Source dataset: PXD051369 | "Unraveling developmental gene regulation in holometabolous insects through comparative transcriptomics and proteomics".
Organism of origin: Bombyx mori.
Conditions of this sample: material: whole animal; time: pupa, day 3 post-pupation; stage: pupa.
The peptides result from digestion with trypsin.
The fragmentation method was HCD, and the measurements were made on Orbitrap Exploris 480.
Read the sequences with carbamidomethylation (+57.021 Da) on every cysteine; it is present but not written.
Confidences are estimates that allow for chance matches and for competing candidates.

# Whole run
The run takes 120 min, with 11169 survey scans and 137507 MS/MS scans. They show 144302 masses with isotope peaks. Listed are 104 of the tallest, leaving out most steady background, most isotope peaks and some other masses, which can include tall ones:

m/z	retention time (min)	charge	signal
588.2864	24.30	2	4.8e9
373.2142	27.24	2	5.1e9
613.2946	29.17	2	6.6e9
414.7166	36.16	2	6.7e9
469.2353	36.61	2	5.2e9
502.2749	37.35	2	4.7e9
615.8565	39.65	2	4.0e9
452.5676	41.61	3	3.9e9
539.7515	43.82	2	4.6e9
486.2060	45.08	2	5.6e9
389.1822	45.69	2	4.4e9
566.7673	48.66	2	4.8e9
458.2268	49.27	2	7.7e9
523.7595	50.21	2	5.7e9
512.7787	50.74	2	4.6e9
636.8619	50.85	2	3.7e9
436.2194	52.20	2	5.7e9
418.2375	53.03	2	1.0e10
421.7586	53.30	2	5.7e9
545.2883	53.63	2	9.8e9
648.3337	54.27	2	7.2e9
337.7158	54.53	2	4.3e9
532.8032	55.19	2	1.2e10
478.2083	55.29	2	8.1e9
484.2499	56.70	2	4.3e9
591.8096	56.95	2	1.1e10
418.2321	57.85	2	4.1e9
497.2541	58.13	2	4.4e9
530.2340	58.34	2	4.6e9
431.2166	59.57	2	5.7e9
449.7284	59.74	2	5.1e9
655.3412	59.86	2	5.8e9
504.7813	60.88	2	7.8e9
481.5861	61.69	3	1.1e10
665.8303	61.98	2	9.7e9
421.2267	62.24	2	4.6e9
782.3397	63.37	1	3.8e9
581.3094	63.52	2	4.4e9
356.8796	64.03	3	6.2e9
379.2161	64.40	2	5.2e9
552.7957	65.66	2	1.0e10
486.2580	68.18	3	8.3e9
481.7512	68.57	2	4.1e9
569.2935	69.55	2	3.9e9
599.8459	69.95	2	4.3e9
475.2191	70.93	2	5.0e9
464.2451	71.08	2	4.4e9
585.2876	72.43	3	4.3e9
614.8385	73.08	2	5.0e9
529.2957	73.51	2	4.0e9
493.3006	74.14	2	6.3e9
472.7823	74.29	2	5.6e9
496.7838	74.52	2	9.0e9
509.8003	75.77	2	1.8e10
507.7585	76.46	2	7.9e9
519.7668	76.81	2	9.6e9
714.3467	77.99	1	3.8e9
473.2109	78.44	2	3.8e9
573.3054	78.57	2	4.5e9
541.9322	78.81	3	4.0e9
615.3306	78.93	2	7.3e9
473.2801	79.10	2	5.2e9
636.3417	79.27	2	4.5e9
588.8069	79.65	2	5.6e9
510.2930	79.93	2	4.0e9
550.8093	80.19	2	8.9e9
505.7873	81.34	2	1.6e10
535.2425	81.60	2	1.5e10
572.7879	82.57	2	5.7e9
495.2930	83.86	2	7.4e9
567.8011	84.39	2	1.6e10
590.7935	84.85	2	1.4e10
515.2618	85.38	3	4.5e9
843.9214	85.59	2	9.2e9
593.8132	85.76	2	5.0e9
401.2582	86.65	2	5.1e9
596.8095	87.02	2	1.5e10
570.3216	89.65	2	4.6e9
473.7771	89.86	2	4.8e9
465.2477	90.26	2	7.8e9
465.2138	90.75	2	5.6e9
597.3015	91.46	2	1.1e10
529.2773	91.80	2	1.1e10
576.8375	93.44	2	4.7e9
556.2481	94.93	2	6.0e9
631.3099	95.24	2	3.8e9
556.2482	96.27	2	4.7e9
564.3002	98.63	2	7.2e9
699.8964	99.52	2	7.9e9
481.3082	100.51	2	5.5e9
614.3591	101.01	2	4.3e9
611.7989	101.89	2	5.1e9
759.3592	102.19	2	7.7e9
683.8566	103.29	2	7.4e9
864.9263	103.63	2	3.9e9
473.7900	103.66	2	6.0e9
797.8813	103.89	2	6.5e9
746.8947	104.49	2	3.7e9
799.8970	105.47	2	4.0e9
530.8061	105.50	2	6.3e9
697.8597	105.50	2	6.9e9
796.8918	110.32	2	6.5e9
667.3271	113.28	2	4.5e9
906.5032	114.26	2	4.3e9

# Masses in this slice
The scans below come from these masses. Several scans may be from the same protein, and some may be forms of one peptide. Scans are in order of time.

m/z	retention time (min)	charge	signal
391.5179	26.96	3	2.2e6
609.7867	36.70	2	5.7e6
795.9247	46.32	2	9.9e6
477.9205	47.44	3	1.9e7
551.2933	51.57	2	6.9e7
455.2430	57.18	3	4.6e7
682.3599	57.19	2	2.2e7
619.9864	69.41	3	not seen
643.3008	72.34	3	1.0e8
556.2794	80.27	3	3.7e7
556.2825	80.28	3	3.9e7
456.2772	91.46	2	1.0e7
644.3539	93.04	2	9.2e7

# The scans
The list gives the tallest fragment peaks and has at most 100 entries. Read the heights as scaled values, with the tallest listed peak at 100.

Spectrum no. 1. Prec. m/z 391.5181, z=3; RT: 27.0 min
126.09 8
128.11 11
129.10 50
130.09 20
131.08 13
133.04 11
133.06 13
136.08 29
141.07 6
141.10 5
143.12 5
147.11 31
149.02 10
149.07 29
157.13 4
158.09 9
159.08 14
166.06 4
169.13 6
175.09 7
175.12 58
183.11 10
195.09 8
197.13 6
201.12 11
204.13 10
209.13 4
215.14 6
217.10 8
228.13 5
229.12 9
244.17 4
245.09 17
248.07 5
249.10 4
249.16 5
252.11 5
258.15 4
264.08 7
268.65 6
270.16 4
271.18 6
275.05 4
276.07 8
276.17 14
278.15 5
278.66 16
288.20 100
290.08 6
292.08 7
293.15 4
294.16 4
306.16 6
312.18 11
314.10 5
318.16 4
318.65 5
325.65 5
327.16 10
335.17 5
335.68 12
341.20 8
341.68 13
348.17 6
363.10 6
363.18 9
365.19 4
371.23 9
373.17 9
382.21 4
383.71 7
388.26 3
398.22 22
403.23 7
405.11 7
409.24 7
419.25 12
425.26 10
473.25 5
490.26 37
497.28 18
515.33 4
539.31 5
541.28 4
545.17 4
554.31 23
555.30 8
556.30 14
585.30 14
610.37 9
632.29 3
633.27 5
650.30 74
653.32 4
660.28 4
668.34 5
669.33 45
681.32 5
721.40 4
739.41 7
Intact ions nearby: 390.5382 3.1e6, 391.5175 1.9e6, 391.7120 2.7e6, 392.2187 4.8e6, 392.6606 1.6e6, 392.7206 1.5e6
Identified fragments:
- 147.11: y1 +K
- 204.13: y2 +G
- 341.20: y3 +H
- 398.22: y4 +G
- 497.28: y5 +V
- 610.37: y6 +I
- 739.41: y7 +E
- 159.08: b2 +GT
- 129.10: y1-H2O
- 130.09: y1-NH3
- 721.40: y7-H2O
- 141.07: b2-H2O
- 545.17: b5-H2O
- 131.08: a2
- 133.04: immonium C(cam)
Hits:
1) GTDCEIVGHGK	90%

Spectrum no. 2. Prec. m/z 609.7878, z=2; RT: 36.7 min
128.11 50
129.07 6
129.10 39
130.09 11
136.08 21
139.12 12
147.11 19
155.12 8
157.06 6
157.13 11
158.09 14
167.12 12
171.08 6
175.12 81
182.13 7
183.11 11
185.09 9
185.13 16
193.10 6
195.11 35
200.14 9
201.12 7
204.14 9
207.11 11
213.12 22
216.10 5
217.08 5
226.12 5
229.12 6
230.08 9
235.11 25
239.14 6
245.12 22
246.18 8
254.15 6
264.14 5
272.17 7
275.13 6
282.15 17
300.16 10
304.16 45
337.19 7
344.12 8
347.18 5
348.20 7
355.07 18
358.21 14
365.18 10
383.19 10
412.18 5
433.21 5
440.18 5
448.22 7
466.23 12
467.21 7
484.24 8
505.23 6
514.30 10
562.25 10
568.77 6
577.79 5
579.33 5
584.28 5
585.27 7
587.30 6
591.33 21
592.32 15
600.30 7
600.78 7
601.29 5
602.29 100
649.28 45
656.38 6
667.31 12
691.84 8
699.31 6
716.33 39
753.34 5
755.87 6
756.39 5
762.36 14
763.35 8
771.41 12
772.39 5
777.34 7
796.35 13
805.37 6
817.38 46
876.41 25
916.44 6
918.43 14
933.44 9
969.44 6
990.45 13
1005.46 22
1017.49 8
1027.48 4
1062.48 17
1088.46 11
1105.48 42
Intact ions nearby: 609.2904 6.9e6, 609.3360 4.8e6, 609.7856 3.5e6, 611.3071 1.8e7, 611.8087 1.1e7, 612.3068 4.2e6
Identified fragments:
- 175.12: y1 +R
- 304.16: y2 +E
- 433.21: y3 +E
- 562.25: y4 +E
- 649.28: y5 +S
- 762.36: y6 +L
- 876.41: y7 +N
- 990.45: y8 +N
- 1105.48: y9 +N[+0.9840]
- 229.12: b2 +IN[+0.9840]
- 158.09: y1-NH3
- 1088.46: y9-NH3
- 440.18: b4-NH3
- 201.12: a2
- 600.78: parent-H2O 2+
- 344.12: N[+0.9840]NN internal
Hits:
1) IN[+0.9840]NNLSEEER	99%

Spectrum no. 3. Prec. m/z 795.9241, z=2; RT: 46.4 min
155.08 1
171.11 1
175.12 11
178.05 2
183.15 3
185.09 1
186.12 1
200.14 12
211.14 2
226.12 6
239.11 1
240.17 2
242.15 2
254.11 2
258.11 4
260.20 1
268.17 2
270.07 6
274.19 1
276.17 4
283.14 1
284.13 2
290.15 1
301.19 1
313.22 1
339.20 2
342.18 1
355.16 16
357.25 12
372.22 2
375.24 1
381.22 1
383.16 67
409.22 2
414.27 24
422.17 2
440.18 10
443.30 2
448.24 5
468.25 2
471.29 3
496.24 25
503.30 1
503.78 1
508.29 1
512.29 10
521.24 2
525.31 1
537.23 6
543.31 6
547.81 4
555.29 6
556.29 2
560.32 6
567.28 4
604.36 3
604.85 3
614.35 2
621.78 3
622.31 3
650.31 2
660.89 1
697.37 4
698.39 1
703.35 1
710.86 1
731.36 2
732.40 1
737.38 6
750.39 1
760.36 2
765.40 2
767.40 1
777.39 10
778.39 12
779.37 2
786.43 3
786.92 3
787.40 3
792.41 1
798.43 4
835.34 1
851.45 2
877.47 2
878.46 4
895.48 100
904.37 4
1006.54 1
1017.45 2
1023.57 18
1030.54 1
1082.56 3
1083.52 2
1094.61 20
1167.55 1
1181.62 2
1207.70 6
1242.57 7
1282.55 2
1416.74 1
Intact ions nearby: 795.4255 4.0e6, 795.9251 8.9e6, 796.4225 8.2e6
Identified fragments: no ion series assigned
Hits: not identified

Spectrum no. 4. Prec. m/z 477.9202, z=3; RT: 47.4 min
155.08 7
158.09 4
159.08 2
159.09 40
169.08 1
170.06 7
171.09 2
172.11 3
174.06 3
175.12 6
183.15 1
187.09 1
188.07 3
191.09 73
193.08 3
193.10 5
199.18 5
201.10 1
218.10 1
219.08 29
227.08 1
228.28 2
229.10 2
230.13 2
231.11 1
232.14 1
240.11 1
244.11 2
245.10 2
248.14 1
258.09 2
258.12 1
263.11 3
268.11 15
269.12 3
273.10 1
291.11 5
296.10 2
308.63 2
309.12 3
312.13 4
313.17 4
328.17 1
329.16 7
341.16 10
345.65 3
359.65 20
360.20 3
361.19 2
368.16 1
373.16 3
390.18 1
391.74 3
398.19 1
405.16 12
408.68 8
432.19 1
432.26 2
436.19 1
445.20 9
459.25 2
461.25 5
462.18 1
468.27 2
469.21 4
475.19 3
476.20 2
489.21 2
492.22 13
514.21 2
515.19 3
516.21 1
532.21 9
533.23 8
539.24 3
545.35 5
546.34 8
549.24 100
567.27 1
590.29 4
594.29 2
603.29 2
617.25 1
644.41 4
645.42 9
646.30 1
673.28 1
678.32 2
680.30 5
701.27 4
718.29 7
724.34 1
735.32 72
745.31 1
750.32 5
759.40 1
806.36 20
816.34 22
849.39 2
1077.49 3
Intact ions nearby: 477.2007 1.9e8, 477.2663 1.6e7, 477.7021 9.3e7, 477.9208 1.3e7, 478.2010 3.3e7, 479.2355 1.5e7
Identified fragments:
- 175.12: y1 +R
- 360.20: y3 +GQ
- 461.25: y4 +T
- 590.29: y5 +E
- 750.32: y6 +C
- 849.39: y7 +V
- 1077.49: y9 +PM
- 539.24: y9 2+
- 603.29: y10 2+ +K
- 158.09: y1-NH3
- 594.29: y10-H2O 2+
- 199.18: a2
Hits:
1) LLKPMVCETGQR	90%

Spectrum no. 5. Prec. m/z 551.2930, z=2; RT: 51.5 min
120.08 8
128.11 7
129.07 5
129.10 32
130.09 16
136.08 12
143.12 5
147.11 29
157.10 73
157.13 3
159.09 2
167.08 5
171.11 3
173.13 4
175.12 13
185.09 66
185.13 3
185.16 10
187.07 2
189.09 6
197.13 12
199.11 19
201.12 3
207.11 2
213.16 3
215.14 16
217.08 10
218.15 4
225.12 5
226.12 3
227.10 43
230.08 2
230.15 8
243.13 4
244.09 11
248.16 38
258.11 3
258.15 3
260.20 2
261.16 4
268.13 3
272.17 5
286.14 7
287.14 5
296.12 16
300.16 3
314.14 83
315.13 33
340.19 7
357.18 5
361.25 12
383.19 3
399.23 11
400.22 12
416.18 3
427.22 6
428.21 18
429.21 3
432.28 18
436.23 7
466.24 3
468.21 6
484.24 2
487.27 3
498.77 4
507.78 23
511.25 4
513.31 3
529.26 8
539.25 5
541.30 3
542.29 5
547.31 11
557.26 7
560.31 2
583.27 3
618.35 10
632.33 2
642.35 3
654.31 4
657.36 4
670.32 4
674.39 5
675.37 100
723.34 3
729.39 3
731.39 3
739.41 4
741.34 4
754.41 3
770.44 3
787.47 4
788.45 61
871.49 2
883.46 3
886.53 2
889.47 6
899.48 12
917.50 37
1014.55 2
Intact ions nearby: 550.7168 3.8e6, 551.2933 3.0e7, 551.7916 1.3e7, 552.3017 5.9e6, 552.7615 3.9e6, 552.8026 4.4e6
Identified fragments:
- 147.11: y1 +K
- 248.16: y2 +T
- 361.25: y3 +I
- 432.28: y4 +A
- 547.31: y5 +D
- 618.35: y6 +A
- 675.37: y7 +G
- 788.45: y8 +I
- 917.50: y9 +E
- 1014.55: y10 +P
- 507.78: y10 2+
- 185.09: b2 +SP
- 314.14: b3 +E
- 427.22: b4 +I
- 484.24: b5 +G
- 741.34: b8 +ADA
- 129.10: y1-H2O
- 130.09: y1-NH3
- 230.15: y2-H2O
- 657.36: y7-H2O
- 770.44: y8-H2O
- 899.48: y9-H2O
- 498.77: y10-H2O 2+
- 167.08: b2-H2O
- 296.12: b3-H2O
- 723.34: b8-H2O
- 157.10: a2
- 286.14: a3
- 399.23: a4
- 542.29: parent-H2O 2+
- 129.07: GA internal
- 143.12: IG-CO internal
- 171.11: IG internal
- 185.13: AI internal
- 187.07: AD internal
- 197.13: IT-H2O internal
- 199.11: PE-CO internal
- 215.14: IT internal
- 225.12: EI-H2O internal
- 227.10: PE internal
- 243.13: EI internal
- 244.09: GAD internal
- 258.11: ADA internal
- 300.16: EIG internal
- 315.13: GADA internal
- 340.19: PEI internal
- 357.18: IGAD internal
- 583.27: PEIGAD internal
Hits:
1) SPEIGADAITK	99%

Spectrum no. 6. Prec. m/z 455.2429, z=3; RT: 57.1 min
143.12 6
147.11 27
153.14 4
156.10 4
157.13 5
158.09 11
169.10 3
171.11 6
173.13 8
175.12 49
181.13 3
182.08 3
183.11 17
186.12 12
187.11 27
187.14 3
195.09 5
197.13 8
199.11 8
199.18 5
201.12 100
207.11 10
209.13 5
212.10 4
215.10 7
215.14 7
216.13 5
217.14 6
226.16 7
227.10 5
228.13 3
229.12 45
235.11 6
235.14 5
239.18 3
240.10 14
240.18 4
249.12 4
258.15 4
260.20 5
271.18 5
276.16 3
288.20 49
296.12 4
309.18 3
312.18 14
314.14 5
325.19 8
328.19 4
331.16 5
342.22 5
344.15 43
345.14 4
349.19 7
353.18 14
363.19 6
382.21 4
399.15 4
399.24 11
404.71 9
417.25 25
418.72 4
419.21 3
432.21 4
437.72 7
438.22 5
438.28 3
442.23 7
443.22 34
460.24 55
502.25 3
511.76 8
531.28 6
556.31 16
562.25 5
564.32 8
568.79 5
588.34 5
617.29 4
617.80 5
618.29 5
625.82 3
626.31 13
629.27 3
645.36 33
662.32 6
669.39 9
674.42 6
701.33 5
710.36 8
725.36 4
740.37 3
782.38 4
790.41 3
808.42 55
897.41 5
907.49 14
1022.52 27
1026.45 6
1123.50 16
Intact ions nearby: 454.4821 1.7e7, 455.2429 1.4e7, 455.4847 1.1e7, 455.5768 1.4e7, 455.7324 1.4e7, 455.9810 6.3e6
Identified fragments:
- 147.11: y1 +K
- 276.16: y2 +E
- 363.19: y3 +S
- 460.24: y4 +P
- 588.34: y5 +K
- 645.36: y6 +G
- 808.42: y7 +Y
- 404.71: y7 2+
- 907.49: y8 +V
- 1022.52: y9 +D
- 511.76: y9 2+
- 625.82: y11 2+ +DI
- 229.12: b2 +ID
- 258.15: y2-H2O
- 442.23: y4-H2O
- 443.22: y4-NH3
- 790.41: y7-H2O
- 201.12: a2
- 186.12: GK internal
- 187.11: DV-CO internal
- 215.10: DV internal
- 226.16: KP internal
- 296.12: PSE-H2O internal
- 314.14: PSE internal
- 328.19: IDV internal
- 344.15: DID internal
- 349.19: YGK internal
Hits:
1) IDIDVYGKPSEK	99%

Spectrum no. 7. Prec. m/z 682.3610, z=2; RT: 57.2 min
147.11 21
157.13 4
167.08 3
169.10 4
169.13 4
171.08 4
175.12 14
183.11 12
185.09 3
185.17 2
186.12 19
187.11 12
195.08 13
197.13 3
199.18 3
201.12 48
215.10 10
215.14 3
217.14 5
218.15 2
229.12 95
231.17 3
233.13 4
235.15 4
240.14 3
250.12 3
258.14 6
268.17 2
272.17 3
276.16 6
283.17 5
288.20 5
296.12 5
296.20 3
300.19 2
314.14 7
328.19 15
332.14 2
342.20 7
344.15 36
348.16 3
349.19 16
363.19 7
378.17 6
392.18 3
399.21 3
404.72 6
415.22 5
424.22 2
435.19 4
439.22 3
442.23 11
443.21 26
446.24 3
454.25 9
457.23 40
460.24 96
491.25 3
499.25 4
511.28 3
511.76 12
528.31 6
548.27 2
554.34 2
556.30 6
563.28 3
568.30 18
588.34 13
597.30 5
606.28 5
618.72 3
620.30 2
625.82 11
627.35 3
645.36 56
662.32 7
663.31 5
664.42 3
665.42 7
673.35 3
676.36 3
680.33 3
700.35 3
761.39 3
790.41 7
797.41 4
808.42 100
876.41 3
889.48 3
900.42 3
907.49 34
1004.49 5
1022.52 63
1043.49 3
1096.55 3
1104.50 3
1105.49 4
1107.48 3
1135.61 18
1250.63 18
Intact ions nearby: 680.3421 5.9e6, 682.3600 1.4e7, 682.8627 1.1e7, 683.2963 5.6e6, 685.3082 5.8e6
Same neutral mass as scan 6, at another charge and at about the same time. The peaks in common include scan 6's y5, y6, y7, y7 2+, y8, y9, y9 2+ and y11 2+.
Identified fragments:
- 147.11: y1 +K
- 276.16: y2 +E
- 363.19: y3 +S
- 460.24: y4 +P
- 588.34: y5 +K
- 645.36: y6 +G
- 808.42: y7 +Y
- 404.72: y7 2+
- 907.49: y8 +V
- 454.25: y8 2+
- 1022.52: y9 +D
- 511.76: y9 2+
- 1135.61: y10 +I
- 568.30: y10 2+
- 1250.63: y11 +D
- 625.82: y11 2+
- 229.12: b2 +ID
- 342.20: b3 +I
- 457.23: b4 +D
- 556.30: b5 +V
- 258.14: y2-H2O
- 442.23: y4-H2O
- 443.21: y4-NH3
- 627.35: y6-H2O
- 790.41: y7-H2O
- 889.48: y8-H2O
- 439.22: b4-H2O
- 201.12: a2
- 528.31: a5
- 673.35: parent-H2O 2+
- 167.08: PS-H2O internal
- 185.09: PS internal
- 186.12: GK internal
- 187.11: DV-CO internal
- 215.10: DV internal
- 296.12: PSE-H2O internal
- 314.14: PSE internal
- 328.19: IDV internal
- 344.15: DID internal
- 349.19: YGK internal
- 378.17: DVY internal
- 491.25: IDVY internal
Hits:
1) IDIDVYGKPSEK	99%

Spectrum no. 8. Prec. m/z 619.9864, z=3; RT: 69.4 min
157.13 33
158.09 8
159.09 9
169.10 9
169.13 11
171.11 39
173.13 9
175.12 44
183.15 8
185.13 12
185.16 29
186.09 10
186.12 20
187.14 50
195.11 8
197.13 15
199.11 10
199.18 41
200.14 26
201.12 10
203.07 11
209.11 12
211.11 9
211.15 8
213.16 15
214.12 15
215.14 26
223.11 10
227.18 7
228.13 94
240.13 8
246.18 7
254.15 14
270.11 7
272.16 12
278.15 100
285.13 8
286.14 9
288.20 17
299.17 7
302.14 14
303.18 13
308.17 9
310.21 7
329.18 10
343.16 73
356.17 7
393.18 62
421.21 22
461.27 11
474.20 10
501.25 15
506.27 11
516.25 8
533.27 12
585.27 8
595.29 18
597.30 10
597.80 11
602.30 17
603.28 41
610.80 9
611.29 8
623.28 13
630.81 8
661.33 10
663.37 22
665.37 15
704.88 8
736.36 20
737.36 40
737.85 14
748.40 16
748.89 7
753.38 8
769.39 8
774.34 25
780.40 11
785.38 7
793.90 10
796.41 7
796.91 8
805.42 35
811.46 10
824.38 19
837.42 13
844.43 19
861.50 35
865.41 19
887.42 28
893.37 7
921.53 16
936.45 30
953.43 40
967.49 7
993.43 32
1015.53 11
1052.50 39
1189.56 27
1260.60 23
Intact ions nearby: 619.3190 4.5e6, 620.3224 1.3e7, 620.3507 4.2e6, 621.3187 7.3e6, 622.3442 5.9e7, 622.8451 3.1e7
Identified fragments:
- 175.12: y1 +R
- 303.18: y2 +Q
- 533.27: y4 +TE
- 661.33: y5 +Q
- 824.38: y6 +Y
- 953.43: y7 +E
- 1052.50: y8 +V
- 1189.56: y9 +H
- 595.29: y9 2+
- 1260.60: y10 +A
- 630.81: y10 2+
- 737.36: y12 2+ +NV
- 793.90: y13 2+ +I
- 844.43: y14 2+ +T
- 171.11: b2 +GI
- 272.16: b3 +T
- 158.09: y1-NH3
- 785.38: y13-NH3 2+
- 254.15: b3-H2O
- 704.88: b13-H2O 2+
- 769.39: b14-H2O 2+
- 308.17: VAH internal
- 329.18: TIN internal
- 393.18: YQT internal
Hits:
1) GITINVAHVEYQTEQR	99%

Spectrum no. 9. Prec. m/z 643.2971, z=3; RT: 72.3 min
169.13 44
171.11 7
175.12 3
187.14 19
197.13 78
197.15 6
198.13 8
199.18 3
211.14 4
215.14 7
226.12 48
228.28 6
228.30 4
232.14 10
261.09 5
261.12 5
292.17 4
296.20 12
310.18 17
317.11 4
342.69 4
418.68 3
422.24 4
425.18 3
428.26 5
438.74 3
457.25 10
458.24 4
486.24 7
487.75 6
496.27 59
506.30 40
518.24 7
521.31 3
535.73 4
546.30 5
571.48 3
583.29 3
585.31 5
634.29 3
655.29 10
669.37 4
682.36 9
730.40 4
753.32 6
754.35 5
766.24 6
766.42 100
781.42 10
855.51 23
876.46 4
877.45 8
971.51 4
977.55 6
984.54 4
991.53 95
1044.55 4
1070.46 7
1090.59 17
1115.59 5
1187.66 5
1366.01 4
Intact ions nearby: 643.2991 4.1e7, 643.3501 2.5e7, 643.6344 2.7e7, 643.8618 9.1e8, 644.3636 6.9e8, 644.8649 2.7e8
Identified fragments: no ion series assigned
Hits: unknown
Some peaks fit a peptide that may have been co-isolated: VPVPQPYPVYK (2+, m/z 643.86): b2 197.13, b3 296.20, y2 310.18, y4 506.30, b5 521.31, y6 766.42, b7 781.42, y8 991.53, y9 1090.59

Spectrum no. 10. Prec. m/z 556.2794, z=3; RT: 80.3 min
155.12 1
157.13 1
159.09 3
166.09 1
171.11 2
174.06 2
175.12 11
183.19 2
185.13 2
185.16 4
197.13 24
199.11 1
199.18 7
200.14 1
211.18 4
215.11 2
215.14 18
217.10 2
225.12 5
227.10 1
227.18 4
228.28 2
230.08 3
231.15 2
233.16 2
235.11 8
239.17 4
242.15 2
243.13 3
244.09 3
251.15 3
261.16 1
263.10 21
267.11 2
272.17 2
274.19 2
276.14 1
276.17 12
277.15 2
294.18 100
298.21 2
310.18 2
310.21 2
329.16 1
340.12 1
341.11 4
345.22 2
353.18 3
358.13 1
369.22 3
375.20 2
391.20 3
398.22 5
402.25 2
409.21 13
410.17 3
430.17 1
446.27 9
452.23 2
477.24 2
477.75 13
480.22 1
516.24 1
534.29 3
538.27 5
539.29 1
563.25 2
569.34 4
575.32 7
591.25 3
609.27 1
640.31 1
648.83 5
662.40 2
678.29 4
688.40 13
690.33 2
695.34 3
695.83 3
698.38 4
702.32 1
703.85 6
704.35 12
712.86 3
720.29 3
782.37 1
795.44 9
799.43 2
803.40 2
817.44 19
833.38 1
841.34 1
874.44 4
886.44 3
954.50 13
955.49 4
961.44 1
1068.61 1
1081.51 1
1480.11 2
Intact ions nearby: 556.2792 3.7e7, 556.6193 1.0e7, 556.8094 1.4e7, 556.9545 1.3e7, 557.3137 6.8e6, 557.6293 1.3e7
Identified fragments:
- 175.12: y1 +R
- 274.19: y2 +V
- 345.22: y3 +A
- 446.27: y4 +T
- 575.32: y5 +E
- 688.40: y6 +L
- 817.44: y7 +E
- 954.50: y8 +H
- 477.75: y8 2+
- 534.29: y9 2+ +L
- 648.83: y11 2+ +DN
- 712.86: y12 2+ +Q
- 243.13: b2 +EL
- 799.43: y7-H2O
- 703.85: y12-H2O 2+
- 704.35: y12-NH3 2+
- 225.12: b2-H2O
- 353.18: b3-H2O
- 695.34: b6-H2O
- 833.38: b7-NH3
- 961.44: b8-H2O
- 215.14: a2
- 358.13: QDN internal
- 480.22: DNLH internal
Hits:
1) ELQDNLHELETAVR	90%

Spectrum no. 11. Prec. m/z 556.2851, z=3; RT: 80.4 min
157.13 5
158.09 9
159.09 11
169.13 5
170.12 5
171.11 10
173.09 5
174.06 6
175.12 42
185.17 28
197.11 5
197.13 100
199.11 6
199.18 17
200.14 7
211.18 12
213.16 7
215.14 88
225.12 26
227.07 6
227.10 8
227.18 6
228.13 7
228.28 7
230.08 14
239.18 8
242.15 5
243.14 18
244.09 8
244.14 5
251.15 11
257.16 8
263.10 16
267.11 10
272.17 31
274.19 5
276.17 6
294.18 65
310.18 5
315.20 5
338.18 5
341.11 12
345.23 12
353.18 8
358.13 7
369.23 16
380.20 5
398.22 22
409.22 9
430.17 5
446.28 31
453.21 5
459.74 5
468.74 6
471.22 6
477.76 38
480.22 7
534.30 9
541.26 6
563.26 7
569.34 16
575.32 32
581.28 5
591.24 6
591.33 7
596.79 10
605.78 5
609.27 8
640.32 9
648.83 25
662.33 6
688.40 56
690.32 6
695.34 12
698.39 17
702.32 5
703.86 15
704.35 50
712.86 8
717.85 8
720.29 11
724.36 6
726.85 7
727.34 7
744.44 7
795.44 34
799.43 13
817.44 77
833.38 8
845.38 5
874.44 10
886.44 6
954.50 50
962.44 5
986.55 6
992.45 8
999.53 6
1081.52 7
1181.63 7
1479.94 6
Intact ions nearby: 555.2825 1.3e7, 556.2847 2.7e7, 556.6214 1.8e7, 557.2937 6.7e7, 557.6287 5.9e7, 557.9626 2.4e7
Same precursor as scan 10 and at about the same time. Recurring here: that scan's y5, y6, y7, y8, y8 2+, y9 2+, y11 2+ and y12 2+.
Identified fragments:
- 175.12: y1 +R
- 274.19: y2 +V
- 345.23: y3 +A
- 446.28: y4 +T
- 575.32: y5 +E
- 688.40: y6 +L
- 817.44: y7 +E
- 954.50: y8 +H
- 477.76: y8 2+
- 534.30: y9 2+ +L
- 1181.63: y10 +N
- 648.83: y11 2+ +D
- 712.86: y12 2+ +Q
- 243.14: b2 +EL
- 158.09: y1-NH3
- 257.16: y2-NH3
- 799.43: y7-H2O
- 640.32: y11-NH3 2+
- 703.86: y12-H2O 2+
- 704.35: y12-NH3 2+
- 225.12: b2-H2O
- 353.18: b3-H2O
- 695.34: b6-H2O
- 833.38: b7-NH3
- 215.14: a2
- 173.09: TA internal
- 200.14: NL-CO internal
- 228.13: NL internal
- 230.08: DN internal
- 242.15: LQ internal
- 244.09: QD internal
- 251.15: LH internal
- 267.11: HE internal
- 380.20: LHE internal
- 471.22: LQDN internal
- 480.22: DNLH internal
Hits:
1) ELQDNLHELETAVR	99%
Probable second peptide in the scan: LGFPESLPPR (2+, m/z 556.81): b2 171.11, y2 272.17, y3 369.23, y5 569.34, y6 698.39, y7 795.44, y9 999.53

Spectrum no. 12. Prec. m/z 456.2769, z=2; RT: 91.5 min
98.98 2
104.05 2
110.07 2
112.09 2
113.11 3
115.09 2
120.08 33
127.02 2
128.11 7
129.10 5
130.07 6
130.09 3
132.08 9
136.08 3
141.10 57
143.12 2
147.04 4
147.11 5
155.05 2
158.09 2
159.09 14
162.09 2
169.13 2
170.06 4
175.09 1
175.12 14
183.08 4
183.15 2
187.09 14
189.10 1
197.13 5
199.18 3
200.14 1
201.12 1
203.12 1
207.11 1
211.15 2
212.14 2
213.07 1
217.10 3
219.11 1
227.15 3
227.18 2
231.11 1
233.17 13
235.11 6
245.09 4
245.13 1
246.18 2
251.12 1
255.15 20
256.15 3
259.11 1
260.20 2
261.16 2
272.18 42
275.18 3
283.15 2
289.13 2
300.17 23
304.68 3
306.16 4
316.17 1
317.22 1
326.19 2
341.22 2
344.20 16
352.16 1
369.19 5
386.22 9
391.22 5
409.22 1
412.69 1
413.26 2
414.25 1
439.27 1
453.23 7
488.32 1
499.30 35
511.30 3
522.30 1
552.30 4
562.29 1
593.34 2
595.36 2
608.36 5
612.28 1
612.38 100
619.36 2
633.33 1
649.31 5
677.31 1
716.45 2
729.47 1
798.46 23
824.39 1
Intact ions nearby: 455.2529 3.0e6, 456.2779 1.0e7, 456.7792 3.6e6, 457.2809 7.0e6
Identified fragments:
- 175.12: y1 +R
- 272.18: y2 +P
- 386.22: y3 +N
- 499.30: y4 +L
- 612.38: y5 +L
- 798.46: y6 +W
- 300.17: b2 +LW
- 413.26: b3 +L
- 158.09: y1-NH3
- 255.15: y2-NH3
- 369.19: y3-NH3
- 595.36: y5-NH3
- 391.22: y6-NH3 2+
- 199.18: LL-CO internal
- 227.18: LL internal
- 341.22: LLN internal
- 112.09: immonium R-NH3
- 159.09: immonium W
Hits:
1) LWLLNPR	99%

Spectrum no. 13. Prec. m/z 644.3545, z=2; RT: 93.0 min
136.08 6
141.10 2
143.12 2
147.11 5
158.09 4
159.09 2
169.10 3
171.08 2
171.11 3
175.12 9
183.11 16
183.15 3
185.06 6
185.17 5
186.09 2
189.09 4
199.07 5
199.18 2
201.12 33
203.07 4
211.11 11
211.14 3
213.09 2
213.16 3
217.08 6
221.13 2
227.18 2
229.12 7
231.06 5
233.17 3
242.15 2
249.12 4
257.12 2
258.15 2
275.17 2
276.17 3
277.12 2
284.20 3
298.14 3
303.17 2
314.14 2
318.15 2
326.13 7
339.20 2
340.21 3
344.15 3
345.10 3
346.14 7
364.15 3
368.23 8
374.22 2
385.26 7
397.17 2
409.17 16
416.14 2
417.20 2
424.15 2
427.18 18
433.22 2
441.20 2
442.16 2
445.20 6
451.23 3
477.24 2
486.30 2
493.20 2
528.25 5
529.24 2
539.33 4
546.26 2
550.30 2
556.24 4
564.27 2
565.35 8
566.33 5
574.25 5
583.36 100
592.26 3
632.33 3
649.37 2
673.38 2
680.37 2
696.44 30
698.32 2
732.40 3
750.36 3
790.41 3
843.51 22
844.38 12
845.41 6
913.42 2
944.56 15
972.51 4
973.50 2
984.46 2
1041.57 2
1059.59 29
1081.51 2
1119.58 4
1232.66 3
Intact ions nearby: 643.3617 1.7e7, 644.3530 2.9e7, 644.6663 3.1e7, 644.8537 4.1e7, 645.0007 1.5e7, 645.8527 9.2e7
Identified fragments:
- 175.12: y1 +R
- 385.26: y3 +PI
- 486.30: y4 +T
- 583.36: y5 +P
- 696.44: y6 +I
- 843.51: y7 +F
- 944.56: y8 +T
- 1059.59: y9 +D
- 229.12: b2 +EV
- 344.15: b3 +D
- 445.20: b4 +T
- 592.26: b5 +F
- 158.09: y1-NH3
- 368.23: y3-NH3
- 565.35: y5-H2O
- 566.33: y5-NH3
- 340.21: y6-NH3 2+
- 1041.57: y9-H2O
- 211.11: b2-H2O
- 326.13: b3-H2O
- 427.18: b4-H2O
- 574.25: b5-H2O
- 201.12: a2
- 564.27: a5
- 189.09: DT-CO internal
- 199.07: DT-H2O internal
- 211.14: IP internal
- 217.08: DT internal
- 221.13: TF-CO internal
- 249.12: TF internal
- 346.14: DTF-H2O internal
- 364.15: DTF internal
- 477.24: DTFI internal
Hits:
1) EVDTFIPTPIR	99%

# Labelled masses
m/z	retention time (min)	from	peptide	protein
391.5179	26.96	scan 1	GTDCEIVGHGK	Elongation factor Tu (Q2F6A6)
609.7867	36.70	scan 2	IN[+0.9840]NNLSEEER	Elongation factor Tu (Q2F6A6)
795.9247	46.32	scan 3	no label	-
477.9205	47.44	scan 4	LLKPMVCETGQR	Elongation factor Tu (Q2F6A6)
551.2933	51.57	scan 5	SPEIGADAITK	Elongation factor Tu (Q2F6A6)
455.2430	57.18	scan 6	IDIDVYGKPSEK	Fatty acyl-CoA reductase (A0A8R2R2B8)
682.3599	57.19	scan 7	IDIDVYGKPSEK	Fatty acyl-CoA reductase (A0A8R2R2B8)
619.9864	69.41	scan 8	GITINVAHVEYQTEQR	Elongation factor Tu (Q2F6A6)
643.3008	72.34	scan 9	no label	-
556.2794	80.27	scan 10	ELQDNLHELETAVR	Fatty acyl-CoA reductase (A0A8R2R2B8)
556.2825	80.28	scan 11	ELQDNLHELETAVR	Fatty acyl-CoA reductase (A0A8R2R2B8)
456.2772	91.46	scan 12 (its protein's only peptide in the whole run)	LWLLNPR	RING-CH-type domain-containing protein (A0A8R2M9G8) (rests on one peptide)
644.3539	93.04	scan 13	EVDTFIPTPIR	Elongation factor Tu (Q2F6A6)

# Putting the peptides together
- Scans 1, 2, 4, 5, 8 and 13: 6 peptides of Elongation factor Tu (692807, Q2F6A6). These scans cover residues 107-122, 229-239, 243-253, 288-298, 410-421 and 439-448 of its 465 residues.
- Scans 6, 7, 10 and 11: 2 peptides of Fatty acyl-CoA reductase (A0A8R2R2B8). These scans cover residues 46-57 and 71-84 of its 638 residues.